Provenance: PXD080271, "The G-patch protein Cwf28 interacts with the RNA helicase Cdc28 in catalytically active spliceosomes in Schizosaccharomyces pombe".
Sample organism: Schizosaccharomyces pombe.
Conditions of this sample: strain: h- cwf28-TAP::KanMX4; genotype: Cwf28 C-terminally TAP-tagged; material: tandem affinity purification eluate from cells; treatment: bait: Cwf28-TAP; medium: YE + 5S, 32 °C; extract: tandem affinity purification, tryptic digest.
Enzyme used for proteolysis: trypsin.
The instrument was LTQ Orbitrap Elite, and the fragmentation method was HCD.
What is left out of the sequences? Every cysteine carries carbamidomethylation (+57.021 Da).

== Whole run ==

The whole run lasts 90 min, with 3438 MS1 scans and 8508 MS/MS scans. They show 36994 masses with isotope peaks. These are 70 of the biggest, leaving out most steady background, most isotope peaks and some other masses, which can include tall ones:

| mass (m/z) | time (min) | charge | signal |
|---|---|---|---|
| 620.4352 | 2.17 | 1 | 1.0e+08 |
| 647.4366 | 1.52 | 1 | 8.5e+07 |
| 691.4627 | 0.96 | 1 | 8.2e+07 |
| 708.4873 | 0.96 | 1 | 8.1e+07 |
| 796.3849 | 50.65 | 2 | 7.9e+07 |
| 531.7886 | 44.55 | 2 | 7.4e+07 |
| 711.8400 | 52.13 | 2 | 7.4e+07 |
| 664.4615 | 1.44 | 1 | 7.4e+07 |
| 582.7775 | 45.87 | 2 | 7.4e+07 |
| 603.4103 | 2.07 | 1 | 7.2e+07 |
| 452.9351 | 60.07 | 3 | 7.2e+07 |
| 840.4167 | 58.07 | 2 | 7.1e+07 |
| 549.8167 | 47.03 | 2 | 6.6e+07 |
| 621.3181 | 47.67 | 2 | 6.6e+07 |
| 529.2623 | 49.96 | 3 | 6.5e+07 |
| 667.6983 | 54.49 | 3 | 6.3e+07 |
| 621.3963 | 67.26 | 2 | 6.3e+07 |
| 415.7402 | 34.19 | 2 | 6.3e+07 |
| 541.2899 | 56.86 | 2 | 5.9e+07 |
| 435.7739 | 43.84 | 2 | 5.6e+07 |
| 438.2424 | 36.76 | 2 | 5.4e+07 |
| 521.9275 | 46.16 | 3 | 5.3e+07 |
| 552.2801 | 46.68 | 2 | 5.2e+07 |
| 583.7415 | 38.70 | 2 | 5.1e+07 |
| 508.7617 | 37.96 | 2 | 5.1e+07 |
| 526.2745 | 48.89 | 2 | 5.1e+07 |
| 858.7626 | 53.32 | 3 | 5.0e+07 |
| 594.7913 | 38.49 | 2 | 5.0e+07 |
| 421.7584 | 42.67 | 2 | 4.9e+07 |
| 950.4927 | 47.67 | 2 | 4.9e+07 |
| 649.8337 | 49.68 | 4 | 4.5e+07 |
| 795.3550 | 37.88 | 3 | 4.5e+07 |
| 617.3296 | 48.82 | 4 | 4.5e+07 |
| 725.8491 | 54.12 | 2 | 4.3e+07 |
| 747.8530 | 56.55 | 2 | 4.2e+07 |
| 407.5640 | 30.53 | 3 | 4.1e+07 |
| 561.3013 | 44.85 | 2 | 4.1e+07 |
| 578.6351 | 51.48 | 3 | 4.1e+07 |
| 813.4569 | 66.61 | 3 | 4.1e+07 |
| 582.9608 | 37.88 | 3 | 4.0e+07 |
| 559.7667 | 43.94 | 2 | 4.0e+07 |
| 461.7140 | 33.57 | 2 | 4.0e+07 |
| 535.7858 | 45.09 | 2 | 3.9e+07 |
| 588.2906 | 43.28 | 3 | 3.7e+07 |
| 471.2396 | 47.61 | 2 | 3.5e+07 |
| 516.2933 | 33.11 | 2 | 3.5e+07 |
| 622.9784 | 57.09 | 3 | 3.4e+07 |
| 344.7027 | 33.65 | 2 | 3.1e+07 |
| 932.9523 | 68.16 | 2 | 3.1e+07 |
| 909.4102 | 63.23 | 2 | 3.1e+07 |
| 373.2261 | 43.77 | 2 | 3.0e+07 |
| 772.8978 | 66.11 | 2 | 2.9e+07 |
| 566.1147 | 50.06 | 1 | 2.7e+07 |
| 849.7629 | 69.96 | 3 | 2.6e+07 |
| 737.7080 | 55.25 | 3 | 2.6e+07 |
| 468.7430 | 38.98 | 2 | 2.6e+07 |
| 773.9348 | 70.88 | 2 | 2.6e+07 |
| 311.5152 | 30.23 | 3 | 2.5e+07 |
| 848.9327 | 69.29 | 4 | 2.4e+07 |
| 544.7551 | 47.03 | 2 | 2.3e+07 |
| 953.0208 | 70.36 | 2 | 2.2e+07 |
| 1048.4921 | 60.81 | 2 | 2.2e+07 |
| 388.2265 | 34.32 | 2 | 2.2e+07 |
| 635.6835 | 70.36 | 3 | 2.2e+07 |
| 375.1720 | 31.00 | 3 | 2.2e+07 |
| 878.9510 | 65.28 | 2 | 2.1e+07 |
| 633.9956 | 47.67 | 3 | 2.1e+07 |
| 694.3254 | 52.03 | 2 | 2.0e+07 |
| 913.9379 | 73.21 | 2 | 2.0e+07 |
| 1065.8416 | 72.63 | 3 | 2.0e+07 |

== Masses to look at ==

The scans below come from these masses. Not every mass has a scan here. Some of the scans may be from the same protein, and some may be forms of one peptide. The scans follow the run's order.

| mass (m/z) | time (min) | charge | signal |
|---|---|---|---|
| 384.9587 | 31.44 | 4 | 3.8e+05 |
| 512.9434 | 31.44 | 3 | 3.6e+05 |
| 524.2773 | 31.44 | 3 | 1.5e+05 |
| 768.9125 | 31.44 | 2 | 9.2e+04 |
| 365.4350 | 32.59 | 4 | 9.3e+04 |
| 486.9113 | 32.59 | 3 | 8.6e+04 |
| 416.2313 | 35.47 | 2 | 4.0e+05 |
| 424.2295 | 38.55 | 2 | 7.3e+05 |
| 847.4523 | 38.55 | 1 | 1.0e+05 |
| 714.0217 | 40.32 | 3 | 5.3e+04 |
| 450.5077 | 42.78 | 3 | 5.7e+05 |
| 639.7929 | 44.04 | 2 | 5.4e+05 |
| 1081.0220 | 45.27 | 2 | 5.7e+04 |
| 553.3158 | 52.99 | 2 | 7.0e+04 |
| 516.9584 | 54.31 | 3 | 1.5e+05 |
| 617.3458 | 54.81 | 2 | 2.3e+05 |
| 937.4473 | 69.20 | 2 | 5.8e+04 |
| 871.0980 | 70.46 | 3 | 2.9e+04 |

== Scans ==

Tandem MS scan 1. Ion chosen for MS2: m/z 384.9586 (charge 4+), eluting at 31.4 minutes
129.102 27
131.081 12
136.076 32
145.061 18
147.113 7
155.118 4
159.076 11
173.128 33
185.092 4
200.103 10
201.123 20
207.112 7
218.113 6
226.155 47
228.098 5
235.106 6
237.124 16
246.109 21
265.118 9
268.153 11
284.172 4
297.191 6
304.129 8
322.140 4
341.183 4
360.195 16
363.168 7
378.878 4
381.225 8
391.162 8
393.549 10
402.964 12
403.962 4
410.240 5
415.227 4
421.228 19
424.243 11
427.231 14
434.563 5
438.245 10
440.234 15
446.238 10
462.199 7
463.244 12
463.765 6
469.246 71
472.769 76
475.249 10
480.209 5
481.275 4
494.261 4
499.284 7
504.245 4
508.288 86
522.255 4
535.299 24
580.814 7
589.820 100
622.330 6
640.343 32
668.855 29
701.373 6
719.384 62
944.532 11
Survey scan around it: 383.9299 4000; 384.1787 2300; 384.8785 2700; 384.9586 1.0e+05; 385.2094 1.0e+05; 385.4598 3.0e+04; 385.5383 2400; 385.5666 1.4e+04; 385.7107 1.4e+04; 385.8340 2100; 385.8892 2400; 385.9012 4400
Peak assignments: 589.820 (y11++); 508.288 (y10++); 472.769 (y9++); 719.384 (y7+); 226.155 (PK internal); 173.128 (a2+); 136.076 (immonium Y); 640.343 (y12++); 668.855 (y13++); 129.102 (y1-H2O+); 535.299 (y5+); 246.109 (SGT internal); 201.123 (b2+); 145.061 (SG internal); 237.124 (TY-CO internal); 360.195 (y7++); 427.231 (y12+++); 131.081 (GT-CO internal); 424.243 (y8++); 159.076 (GT internal); 944.532 (y9+); 268.153 (y5++); 446.238 (y13+++); 438.245 (y4+); 393.549 (y11+++); 475.249 (y14+++); 265.118 (TY internal); 304.129 (GTY-H2O internal); 381.225 (y3+); 499.284 (y10-H2O++); 147.113 (y1+); 207.112 (YA-CO internal); 580.814 (y11-H2O++); 622.330 (y6+); 297.191 (APK internal); 701.373 (y7-H2O+); 235.106 (YA internal); 463.765 (y9-H2O++); 228.098 (SGT-H2O internal); 410.240 (PKPS internal); 185.092 (PS internal); 522.255 (b5+); 322.140 (GTY internal); 504.245 (b5-H2O+); 341.183 (b4-H2O+); 494.261 (a5+); 284.172 (y2+)
Proposed peptide: LSGTYAPKPSPGPHK (confidence 0.99)

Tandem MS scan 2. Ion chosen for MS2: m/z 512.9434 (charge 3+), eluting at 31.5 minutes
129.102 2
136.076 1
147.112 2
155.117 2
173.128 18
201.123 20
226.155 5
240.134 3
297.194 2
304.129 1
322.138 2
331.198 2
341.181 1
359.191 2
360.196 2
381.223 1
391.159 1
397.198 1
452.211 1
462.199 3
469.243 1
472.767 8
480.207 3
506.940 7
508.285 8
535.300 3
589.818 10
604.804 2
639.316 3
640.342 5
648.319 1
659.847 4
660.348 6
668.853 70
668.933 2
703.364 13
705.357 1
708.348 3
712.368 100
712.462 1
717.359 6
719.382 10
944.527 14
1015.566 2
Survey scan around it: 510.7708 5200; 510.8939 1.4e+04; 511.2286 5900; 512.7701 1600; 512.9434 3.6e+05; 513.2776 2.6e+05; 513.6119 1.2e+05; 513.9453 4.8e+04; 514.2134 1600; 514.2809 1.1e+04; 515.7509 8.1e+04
Same neutral mass as scan 1, in a different charge state and at about the same time. Recurring here: that scan's y7+, y7++, y9+, y9++, y10++, y11++, y12++ and y13++.
Peak assignments: 712.368 (y14++); 668.853 (y13++); 201.123 (b2+); 173.128 (a2+); 944.527 (y9+); 703.364 (y14-H2O++); 589.818 (y11++); 719.382 (y7+); 508.285 (y10++); 472.767 (y9++); 506.940 (precursor-H2O+++); 640.342 (y12++); 226.155 (PK internal); 659.847 (y13-H2O++); 535.300 (y5+); 240.134 (b3-H2O+); 360.196 (y7++); 129.102 (y1-H2O+); 322.138 (GTY internal); 1015.566 (y10+); 359.191 (b4+); 297.194 (APK internal); 331.198 (a4+); 147.112 (y1+); 304.129 (GTY-H2O internal); 136.076 (immonium Y); 341.181 (b4-H2O+); 381.223 (y3+)
Proposed peptide: LSGTYAPKPSPGPHK (confidence 0.99)

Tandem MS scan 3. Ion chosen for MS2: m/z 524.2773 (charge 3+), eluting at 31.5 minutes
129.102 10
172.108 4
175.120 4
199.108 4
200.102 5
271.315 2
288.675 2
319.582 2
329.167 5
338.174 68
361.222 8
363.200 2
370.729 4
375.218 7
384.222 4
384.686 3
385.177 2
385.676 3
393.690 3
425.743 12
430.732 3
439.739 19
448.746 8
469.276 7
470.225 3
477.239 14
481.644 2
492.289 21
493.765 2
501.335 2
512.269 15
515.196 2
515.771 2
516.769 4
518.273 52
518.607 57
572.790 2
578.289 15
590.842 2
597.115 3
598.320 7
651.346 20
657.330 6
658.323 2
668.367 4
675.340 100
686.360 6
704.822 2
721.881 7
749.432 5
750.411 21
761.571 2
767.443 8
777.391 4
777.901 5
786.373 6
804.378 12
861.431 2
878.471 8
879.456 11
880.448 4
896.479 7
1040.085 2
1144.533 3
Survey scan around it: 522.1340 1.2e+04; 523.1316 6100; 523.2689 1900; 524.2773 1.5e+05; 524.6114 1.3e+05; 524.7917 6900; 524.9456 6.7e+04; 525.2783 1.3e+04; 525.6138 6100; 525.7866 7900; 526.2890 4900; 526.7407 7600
Peak assignments: 675.340 (y6+); 338.174 (y6++); 518.607 (precursor-NH3+++); 518.273 (precursor-H2O+++); 750.411 (b8-NH3+); 651.346 (b7-NH3+); 439.739 (b9-H2O++); 578.289 (y5+); 477.239 (y4+); 804.378 (y7+); 879.456 (b9-NH3+); 767.443 (b8+); 448.746 (b9++); 878.471 (b9-H2O+); 721.881 (y14++); 375.218 (b8-H2O++); 896.479 (b9+); 686.360 (y13++); 657.330 (y6-H2O+); 786.373 (y7-H2O+); 200.102 (b2+); 749.432 (b8-H2O+); 329.167 (y6-H2O++); 175.120 (y1+); 668.367 (b7+); 384.222 (b8++); 172.108 (a2+); 199.108 (PT internal); 470.225 (PSGVE internal); 393.690 (y7-H2O++); 658.323 (y6-NH3+); 363.200 (y3+); 572.790 (y11++)
Proposed peptide: QAVKPSGVEPTNTSR (confidence 0.99)

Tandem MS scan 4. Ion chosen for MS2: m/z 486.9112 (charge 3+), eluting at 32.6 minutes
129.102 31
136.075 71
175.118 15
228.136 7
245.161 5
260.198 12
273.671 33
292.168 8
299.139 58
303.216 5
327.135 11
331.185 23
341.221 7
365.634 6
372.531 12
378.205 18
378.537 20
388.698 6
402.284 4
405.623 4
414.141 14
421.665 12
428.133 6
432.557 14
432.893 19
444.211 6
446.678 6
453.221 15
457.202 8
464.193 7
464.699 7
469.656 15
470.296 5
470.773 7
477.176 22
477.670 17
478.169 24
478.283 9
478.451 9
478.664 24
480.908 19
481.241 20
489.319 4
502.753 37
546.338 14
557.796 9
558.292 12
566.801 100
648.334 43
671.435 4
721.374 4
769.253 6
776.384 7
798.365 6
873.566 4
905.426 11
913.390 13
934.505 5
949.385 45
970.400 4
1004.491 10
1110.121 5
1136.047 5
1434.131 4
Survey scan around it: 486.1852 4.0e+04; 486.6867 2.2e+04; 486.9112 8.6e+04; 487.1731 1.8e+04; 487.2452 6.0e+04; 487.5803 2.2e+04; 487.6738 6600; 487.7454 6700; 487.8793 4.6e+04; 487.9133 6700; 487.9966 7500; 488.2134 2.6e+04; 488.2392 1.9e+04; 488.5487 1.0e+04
Peak assignments: 566.801 (y10++); 136.075 (immonium Y); 299.139 (a2+); 648.334 (y11++); 502.753 (y9++); 273.671 (y5++); 331.185 (y6++); 378.537 (y10+++ isotope); 481.241 (precursor-NH3+++); 432.893 (y11+++ isotope); 480.908 (precursor-H2O+++); 378.205 (y10+++); 453.221 (y8++); 175.118 (y1+); 432.557 (y11+++); 546.338 (y5+); 913.390 (b7+); 558.292 (y10-NH3++); 905.426 (y8+); 327.135 (b2+); 1004.491 (y9+); 557.796 (y10-H2O++); 457.202 (b7++); 776.384 (y7+); 444.211 (y8-H2O++); 388.698 (y7++); 798.365 (b6+); 245.161 (y4++); 303.216 (y2+); 402.284 (y3+); 970.400 (b8+); 489.319 (y4+)
Proposed peptide: YYKVEDDGSVKR (confidence 0.99)

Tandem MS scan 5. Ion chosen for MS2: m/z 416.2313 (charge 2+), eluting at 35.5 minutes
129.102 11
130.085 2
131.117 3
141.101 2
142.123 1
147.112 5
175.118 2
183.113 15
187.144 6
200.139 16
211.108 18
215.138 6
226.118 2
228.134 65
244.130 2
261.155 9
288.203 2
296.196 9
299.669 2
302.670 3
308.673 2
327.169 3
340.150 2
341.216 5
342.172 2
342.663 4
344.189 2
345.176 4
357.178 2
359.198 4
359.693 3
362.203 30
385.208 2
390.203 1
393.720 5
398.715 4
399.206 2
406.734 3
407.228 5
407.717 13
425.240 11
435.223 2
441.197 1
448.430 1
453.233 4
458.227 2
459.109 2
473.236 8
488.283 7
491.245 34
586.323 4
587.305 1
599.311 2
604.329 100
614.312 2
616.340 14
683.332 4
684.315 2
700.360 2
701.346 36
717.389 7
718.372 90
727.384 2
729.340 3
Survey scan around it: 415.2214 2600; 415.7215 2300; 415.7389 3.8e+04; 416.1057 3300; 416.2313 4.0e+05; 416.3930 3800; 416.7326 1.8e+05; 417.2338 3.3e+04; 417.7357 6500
Peak assignments: 604.329 (y5+); 718.372 (y6+); 228.134 (b2+); 701.346 (y6-NH3+); 491.245 (y4+); 362.203 (y3+); 211.108 (b2-NH3+); 200.139 (a2+); 407.717 (precursor-NH3++); 129.102 (y1-H2O+); 261.155 (y2+); 473.236 (y4-H2O+); 147.112 (y1+); 407.228 (precursor-H2O++); 341.216 (b3+); 586.323 (y5-H2O+); 453.233 (b4-NH3+); 345.176 (y3-NH3+); 359.693 (y6++); 302.670 (y5++); 357.178 (NLE internal); 700.360 (y6-H2O+); 130.085 (y1-NH3+); 344.189 (y3-H2O+); 244.130 (y2-NH3+); 458.227 (NLET internal); 587.305 (y5-NH3+)
Proposed peptide: LNLETNK (confidence 0.99)

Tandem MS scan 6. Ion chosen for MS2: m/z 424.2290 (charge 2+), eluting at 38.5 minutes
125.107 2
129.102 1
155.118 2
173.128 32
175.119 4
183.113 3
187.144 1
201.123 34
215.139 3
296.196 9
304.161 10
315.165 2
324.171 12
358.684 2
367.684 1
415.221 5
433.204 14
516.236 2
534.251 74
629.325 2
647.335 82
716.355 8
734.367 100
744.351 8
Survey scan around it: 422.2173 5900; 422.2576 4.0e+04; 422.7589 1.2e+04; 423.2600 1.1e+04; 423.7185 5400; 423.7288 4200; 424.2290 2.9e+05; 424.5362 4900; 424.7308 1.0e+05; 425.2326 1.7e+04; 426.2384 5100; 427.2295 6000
Peak assignments: 734.367 (y6+); 647.335 (y5+); 534.251 (y4+); 201.123 (b2+); 173.128 (a2+); 433.204 (y3+); 324.171 (y5++); 304.161 (y2+); 296.196 (b3-H2O+); 716.355 (y6-H2O+); 415.221 (precursor-H2O++); 175.119 (y1+); 215.139 (IT internal); 183.113 (b2-H2O+); 358.684 (y6-H2O++); 315.165 (y5-H2O++); 629.325 (y5-H2O+); 516.236 (y4-H2O+); 367.684 (y6++); 187.144 (IT-CO internal)
Proposed peptide: LSITEER (confidence 0.99)

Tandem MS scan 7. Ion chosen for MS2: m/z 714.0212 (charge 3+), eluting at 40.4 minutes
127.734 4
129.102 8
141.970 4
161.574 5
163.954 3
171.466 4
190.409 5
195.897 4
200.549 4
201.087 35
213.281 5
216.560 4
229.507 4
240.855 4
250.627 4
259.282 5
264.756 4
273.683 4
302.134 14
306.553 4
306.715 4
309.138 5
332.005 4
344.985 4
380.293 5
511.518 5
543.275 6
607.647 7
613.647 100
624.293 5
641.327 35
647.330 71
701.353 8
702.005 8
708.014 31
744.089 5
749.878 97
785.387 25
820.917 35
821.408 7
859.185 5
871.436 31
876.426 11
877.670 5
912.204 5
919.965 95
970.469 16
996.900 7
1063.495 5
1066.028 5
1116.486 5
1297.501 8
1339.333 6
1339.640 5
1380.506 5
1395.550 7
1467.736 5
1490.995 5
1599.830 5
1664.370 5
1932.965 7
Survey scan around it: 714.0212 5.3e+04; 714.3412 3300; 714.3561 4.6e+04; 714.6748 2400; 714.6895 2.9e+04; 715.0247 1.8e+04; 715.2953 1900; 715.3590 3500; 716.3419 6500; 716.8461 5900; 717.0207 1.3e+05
Peak assignments: 613.647 (y17+++); 749.878 (y13++); 919.965 (y17++); 647.330 (y18+++); 201.087 (b2+); 820.917 (y15++); 871.436 (y16++); 708.014 (precursor-H2O+++); 785.387 (y14++); 302.134 (b3+); 129.102 (y1-H2O+); 701.353 (y12++); 1063.495 (y9+); 624.293 (b7-H2O+)
Proposed peptide: AETPTAAPPQISEEEASQRK (confidence 0.90)

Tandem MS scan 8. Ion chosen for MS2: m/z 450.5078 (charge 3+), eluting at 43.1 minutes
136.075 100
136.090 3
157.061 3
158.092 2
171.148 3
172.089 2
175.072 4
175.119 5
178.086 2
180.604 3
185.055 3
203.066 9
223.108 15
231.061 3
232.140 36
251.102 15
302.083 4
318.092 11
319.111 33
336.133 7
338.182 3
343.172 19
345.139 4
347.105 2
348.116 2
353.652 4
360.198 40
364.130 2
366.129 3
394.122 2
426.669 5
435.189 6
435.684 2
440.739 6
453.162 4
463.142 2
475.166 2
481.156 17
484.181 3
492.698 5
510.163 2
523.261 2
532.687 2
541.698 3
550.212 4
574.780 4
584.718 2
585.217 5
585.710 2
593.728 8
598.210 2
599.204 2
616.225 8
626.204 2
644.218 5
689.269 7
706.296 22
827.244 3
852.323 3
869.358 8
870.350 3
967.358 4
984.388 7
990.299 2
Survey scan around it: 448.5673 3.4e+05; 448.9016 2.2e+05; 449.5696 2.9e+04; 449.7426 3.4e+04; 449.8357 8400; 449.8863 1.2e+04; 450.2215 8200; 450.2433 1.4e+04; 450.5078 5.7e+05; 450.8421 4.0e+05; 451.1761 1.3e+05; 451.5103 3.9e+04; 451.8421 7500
Peak assignments: none
Proposed peptide: no reliable match

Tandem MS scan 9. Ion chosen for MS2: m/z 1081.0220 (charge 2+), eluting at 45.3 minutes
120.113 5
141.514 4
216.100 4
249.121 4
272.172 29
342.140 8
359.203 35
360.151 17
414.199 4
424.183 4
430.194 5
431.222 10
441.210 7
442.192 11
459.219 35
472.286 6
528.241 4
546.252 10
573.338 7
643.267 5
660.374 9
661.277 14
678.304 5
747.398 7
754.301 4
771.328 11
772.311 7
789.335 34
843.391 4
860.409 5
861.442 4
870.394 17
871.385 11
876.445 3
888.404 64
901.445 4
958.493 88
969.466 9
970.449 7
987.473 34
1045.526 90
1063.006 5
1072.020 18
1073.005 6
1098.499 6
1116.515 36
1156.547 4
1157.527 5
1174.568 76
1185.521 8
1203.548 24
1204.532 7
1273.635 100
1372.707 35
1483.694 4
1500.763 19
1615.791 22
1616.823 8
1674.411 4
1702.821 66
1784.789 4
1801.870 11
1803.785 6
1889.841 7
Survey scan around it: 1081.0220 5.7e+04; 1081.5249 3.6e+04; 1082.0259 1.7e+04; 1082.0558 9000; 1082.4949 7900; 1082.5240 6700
Peak assignments: 1273.635 (y12+); 1045.526 (y10+); 958.493 (y9+); 1174.568 (y11+); 1702.821 (y16+); 888.404 (b9+); 1116.515 (b11+); 359.203 (y3+); 1372.707 (y13+); 459.219 (b5+); 987.473 (b10+); 789.335 (b8+); 272.172 (y2+); 1203.548 (b12+); 1615.791 (y15+); 1500.763 (y14+); 1072.020 (precursor-H2O++); 870.394 (b9-H2O+); 360.151 (b4+); 661.277 (b7+); 771.328 (b8-H2O+); 871.385 (b9-NH3+); 442.192 (b5-NH3+); 546.252 (b6+); 431.222 (a5+); 969.466 (b10-H2O+); 342.140 (b4-H2O+); 772.311 (b8-NH3+); 747.398 (y7+); 573.338 (y5+); 441.210 (b5-H2O+); 970.449 (b10-NH3+); 1098.499 (b11-H2O+); 472.286 (y4+); 860.409 (a9+); 643.267 (b7-H2O+); 430.194 (QVSD internal); 528.241 (b6-H2O+); 901.445 (y17++); 861.442 (y8+); 216.100 (SQ internal); 1156.547 (y11-H2O+)
Proposed peptide: SGSQVSDQVVESPNSSTLSPR (confidence 0.99)

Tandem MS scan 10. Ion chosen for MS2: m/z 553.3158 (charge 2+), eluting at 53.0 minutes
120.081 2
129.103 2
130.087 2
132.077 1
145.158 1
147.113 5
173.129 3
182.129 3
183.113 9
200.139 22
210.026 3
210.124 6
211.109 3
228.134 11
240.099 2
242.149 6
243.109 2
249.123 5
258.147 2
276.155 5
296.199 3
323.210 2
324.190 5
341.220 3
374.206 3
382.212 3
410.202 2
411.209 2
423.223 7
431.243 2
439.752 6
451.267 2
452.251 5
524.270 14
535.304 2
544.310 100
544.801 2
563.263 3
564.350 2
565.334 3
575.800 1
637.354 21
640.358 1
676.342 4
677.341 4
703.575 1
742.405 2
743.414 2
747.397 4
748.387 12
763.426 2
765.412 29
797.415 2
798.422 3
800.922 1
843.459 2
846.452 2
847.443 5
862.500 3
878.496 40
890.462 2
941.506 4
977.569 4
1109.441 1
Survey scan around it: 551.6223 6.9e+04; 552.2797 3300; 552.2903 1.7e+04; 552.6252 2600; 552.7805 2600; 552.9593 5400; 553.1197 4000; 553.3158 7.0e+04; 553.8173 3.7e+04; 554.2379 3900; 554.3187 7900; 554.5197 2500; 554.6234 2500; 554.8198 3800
Peak assignments: 544.310 (precursor-H2O++); 878.496 (y7+); 765.412 (y6+); 200.139 (a2+); 637.354 (y5+); 524.270 (y4+); 748.387 (y6-NH3+); 228.134 (b2+); 423.223 (y3+); 210.124 (b2-H2O+); 439.752 (y7++); 242.149 (IQ internal); 147.113 (y1+); 324.190 (b3-NH3+); 276.155 (y2+); 249.123 (TF internal); 452.251 (b4-NH3+); 747.397 (y6-H2O+); 977.569 (y8+); 941.506 (b8-H2O+); 565.334 (b5-NH3+); 374.206 (y6-H2O++); 341.220 (b3+); 211.109 (b2-NH3+); 129.103 (y1-H2O+); 323.210 (b3-H2O+); 258.147 (y2-H2O+); 431.243 (y7-NH3++); 544.801 (precursor-NH3++); 120.081 (immonium F); 564.350 (b5-H2O+); 451.267 (b4-H2O+); 130.087 (y1-NH3+)
Proposed peptide: QVIQLTFEK (confidence 0.99)

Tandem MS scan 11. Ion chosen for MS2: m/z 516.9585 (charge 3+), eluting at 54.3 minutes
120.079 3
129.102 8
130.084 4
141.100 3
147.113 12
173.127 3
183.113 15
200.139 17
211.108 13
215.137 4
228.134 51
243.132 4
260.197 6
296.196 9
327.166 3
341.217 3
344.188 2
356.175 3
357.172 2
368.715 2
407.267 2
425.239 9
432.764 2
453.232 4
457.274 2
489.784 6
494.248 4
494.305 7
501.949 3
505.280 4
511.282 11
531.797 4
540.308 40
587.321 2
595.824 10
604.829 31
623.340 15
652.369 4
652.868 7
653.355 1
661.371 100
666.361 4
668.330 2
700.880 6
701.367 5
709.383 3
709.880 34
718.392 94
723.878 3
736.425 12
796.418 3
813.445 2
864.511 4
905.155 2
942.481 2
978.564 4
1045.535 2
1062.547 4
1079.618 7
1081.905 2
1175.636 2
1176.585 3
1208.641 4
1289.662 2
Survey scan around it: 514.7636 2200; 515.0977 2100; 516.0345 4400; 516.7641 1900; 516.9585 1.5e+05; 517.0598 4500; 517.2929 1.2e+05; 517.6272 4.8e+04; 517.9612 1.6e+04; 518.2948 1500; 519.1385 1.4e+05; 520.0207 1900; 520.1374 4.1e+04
Against scan 5, the neutral mass is about 717.41 Da heavier. Shared peaks include scan 5's b2+, b3+ and y1+. Shifted by that mass, divided by the ion's charge: that scan's y2+ to 978.564 (y8+ here), y3+ to 1079.618 (y9+ here), y4+ to 1208.641 (y10+ here), y5++ to 661.371 (y11++ here), y6++ to 718.392 (y12++ here).
Peak assignments: 661.371 (y11++); 718.392 (y12++); 228.134 (b2+); 540.308 (y9++); 709.880 (y12-NH3++); 604.829 (y10++); 200.139 (a2+); 623.340 (y5+); 211.108 (b2-NH3+); 736.425 (y6+); 147.113 (y1+); 511.282 (precursor-NH3+++); 595.824 (y10-H2O++); 129.102 (y1-H2O+); 1079.618 (y9+); 652.868 (y11-H2O++ isotope); 489.784 (y8++); 260.197 (y2+); 130.084 (y1-NH3+); 652.369 (y11-H2O++); 243.132 (LE internal); 864.511 (y7+); 531.797 (y9-NH3++); 453.232 (b4-NH3+); 1208.641 (y10+); 978.564 (y8+); 215.137 (LE-CO internal); 341.217 (b3+); 796.418 (b7-NH3+); 709.383 (y12-H2O++); 120.079 (immonium F); 368.715 (y6++); 457.274 (TNKI internal); 407.267 (y3+); 813.445 (b7+); 668.330 (b6-NH3+); 432.764 (y7++); 1289.662 (b11+)
Proposed peptide: LNLETNKIESFIK (confidence 0.99)

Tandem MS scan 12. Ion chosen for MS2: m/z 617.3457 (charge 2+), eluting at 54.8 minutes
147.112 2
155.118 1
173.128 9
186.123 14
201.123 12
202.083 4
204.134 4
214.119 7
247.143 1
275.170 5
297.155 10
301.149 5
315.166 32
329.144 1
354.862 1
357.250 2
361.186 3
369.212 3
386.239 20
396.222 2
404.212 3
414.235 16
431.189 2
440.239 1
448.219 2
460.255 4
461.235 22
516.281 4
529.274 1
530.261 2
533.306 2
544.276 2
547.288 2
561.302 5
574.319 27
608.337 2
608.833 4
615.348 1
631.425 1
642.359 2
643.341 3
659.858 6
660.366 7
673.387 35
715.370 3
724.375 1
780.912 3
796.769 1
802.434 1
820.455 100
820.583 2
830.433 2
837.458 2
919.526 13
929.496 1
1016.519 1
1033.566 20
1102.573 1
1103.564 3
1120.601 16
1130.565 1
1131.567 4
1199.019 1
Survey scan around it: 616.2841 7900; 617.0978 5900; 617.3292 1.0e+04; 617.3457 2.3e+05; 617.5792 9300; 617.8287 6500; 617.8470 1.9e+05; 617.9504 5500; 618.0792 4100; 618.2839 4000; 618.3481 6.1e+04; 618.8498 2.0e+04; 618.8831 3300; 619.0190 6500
Peak assignments: 820.455 (y8+); 673.387 (y7+); 315.166 (b3+); 574.319 (y6+); 461.235 (y5+); 386.239 (a4+); 1033.566 (y10+); 1120.601 (y11+); 414.235 (b4+); 186.123 (y2-H2O+); 919.526 (y9+); 201.123 (b2+); 297.155 (b3-H2O+); 173.128 (a2+); 214.119 (NV internal); 660.366 (b6+); 275.170 (y3+); 301.149 (SNV internal); 561.302 (b5+); 202.083 (SN internal); 608.833 (precursor-NH3++); 460.255 (NVFV internal); 204.134 (y2+); 643.341 (b6-NH3+); 404.212 (y4+); 1103.564 (y11-NH3+); 361.186 (NVF internal); 448.219 (SNVF internal); 544.276 (b5-NH3+); 608.337 (precursor-H2O++); 533.306 (a5+); 642.359 (b6-H2O+); 147.112 (y1+); 396.222 (b4-H2O+); 247.143 (VF internal)
Proposed peptide: LSNVFVIGEAGK (confidence 0.99)

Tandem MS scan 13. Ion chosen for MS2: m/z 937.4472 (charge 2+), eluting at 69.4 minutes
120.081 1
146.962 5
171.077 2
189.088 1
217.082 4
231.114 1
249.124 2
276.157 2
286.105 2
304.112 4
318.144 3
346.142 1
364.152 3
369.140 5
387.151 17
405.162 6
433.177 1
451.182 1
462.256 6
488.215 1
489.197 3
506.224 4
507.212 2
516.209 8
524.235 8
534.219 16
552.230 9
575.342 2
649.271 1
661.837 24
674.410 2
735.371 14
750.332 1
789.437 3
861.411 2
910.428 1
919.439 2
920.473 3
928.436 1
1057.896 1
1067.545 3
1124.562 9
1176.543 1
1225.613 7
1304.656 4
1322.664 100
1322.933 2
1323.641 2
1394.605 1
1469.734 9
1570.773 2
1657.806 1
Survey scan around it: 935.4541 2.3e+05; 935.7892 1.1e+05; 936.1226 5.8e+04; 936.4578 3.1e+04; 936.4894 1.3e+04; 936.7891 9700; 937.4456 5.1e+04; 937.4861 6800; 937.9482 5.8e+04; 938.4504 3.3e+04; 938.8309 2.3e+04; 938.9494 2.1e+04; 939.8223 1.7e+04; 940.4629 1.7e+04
Peak assignments: 1322.664 (y12+); 661.837 (y12++); 387.151 (b4-H2O+); 534.219 (b5-H2O+); 735.371 (y13++); 552.230 (b5+); 1469.734 (y13+); 1124.562 (y10+); 524.235 (a5+); 1225.613 (y11+); 462.256 (y4+); 405.162 (b4+); 217.082 (b2+); 304.112 (b3+); 1304.656 (y12-H2O+); 1067.545 (y9+); 920.473 (y8+); 789.437 (y7+); 249.124 (TF internal); 286.105 (b3-H2O+); 575.342 (y5+); 276.157 (y2+); 1570.773 (y14+); 674.410 (y6+); 928.436 (precursor-H2O++); 1657.806 (y15+); 231.114 (TF-H2O internal); 189.088 (a2+); 750.332 (b7+); 451.182 (DSTF internal); 346.142 (MDV internal); 120.081 (immonium F)
Proposed peptide: TDSTFPTGFMDVISVEK (confidence 0.99)

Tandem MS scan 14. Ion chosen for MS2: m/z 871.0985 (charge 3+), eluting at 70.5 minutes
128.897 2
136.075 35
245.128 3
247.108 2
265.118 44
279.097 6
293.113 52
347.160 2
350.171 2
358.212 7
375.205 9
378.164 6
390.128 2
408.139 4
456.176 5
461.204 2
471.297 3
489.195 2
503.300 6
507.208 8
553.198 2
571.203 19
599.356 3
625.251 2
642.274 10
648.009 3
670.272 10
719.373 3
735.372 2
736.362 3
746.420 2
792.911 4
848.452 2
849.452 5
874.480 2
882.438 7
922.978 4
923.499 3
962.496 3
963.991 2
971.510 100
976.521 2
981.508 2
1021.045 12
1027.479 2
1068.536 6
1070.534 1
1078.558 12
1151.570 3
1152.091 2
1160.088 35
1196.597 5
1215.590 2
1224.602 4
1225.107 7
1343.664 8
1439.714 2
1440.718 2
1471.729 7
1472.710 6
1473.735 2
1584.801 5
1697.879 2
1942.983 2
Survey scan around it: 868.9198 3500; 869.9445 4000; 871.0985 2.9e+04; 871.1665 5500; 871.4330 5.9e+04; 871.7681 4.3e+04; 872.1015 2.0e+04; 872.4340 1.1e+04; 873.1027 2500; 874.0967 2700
Peak assignments: 971.510 (y16++); 293.113 (b2+); 265.118 (a2+); 136.075 (immonium Y); 1160.088 (y19++); 571.203 (b4+); 1021.045 (y17++); 1078.558 (y18++); 670.272 (b5+); 642.274 (a5+); 375.205 (y3+); 507.208 (EYDV internal); 1343.664 (y11+); 1225.107 (y20++ isotope); 1471.729 (y12+); 882.438 (y7+); 358.212 (PFL internal); 503.300 (y4+); 1068.536 (y9+); 279.097 (YD internal); 378.164 (YDV internal); 849.452 (y14++); 1196.597 (y10+); 1584.801 (y13+); 456.176 (b3+); 408.139 (EYD internal); 922.978 (y15++); 1224.602 (y20++); 792.911 (y13++); 599.356 (PFLLQ internal); 719.373 (y6+); 245.128 (PF internal); 471.297 (PFLL internal); 736.362 (y12++); 962.496 (y16-H2O++); 1151.570 (y19-NH3++); 981.508 (y8+); 1697.879 (y14+); 390.128 (EYD-H2O internal); 1027.479 (b8+); 350.171 (SVY internal); 553.198 (b4-H2O+); 746.420 (PFLLQF internal)
Proposed peptide: YEYDVPFLLQFQSVYTDKPMK (confidence 0.99)

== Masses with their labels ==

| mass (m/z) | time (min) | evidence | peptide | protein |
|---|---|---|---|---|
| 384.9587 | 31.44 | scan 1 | LSGTYAPKPSPGPHK | rps402 (or a close relative) |
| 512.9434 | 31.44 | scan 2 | LSGTYAPKPSPGPHK | rps402 (or a close relative) |
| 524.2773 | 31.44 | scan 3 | QAVKPSGVEPTNTSR | tif471 |
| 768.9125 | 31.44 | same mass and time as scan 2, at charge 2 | LSGTYAPKPSPGPHK | rps402 (or a close relative) |
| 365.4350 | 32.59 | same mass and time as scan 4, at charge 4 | YYKVEDDGSVKR | ubi3 (or a close relative) |
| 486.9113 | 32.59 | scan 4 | YYKVEDDGSVKR | ubi3 (or a close relative) |
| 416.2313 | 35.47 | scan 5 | LNLETNK | rps402 (or a close relative) |
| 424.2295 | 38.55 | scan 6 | LSITEER | rps402 (or a close relative) |
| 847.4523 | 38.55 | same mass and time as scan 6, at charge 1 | LSITEER | rps402 (or a close relative) |
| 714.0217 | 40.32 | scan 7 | AETPTAAPPQISEEEASQRK | tif471 |
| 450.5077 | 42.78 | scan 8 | unknown | - |
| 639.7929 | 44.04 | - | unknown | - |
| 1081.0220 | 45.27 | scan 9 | SGSQVSDQVVESPNSSTLSPR | tif471 |
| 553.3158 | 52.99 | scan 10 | QVIQLTFEK | tif471 |
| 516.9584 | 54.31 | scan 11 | LNLETNKIESFIK | rps402 (or a close relative) |
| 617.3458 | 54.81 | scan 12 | LSNVFVIGEAGK | rps402 |
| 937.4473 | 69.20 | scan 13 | TDSTFPTGFMDVISVEK | rps402 (or a close relative) |
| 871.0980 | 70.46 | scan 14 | YEYDVPFLLQFQSVYTDKPMK | tif471 |

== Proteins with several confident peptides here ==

- Scans 1, 2, 5, 6, 11, 12 and 13: 6 peptides of Small ribosomal subunit protein eS4B (rps402, Q9USW5). These scans cover residues 23-37, 78-94, 162-174, 222-233 and 246-252 of its 262 residues. 5 of the peptides could also come from a close relative.
- Scans 3, 7, 9, 10 and 14: 5 peptides of Eukaryotic translation initiation factor 4 gamma (tif471, Q10475). These scans cover residues 42-56, 441-461, 507-526, 828-848 and 1049-1057 of its 1403 residues.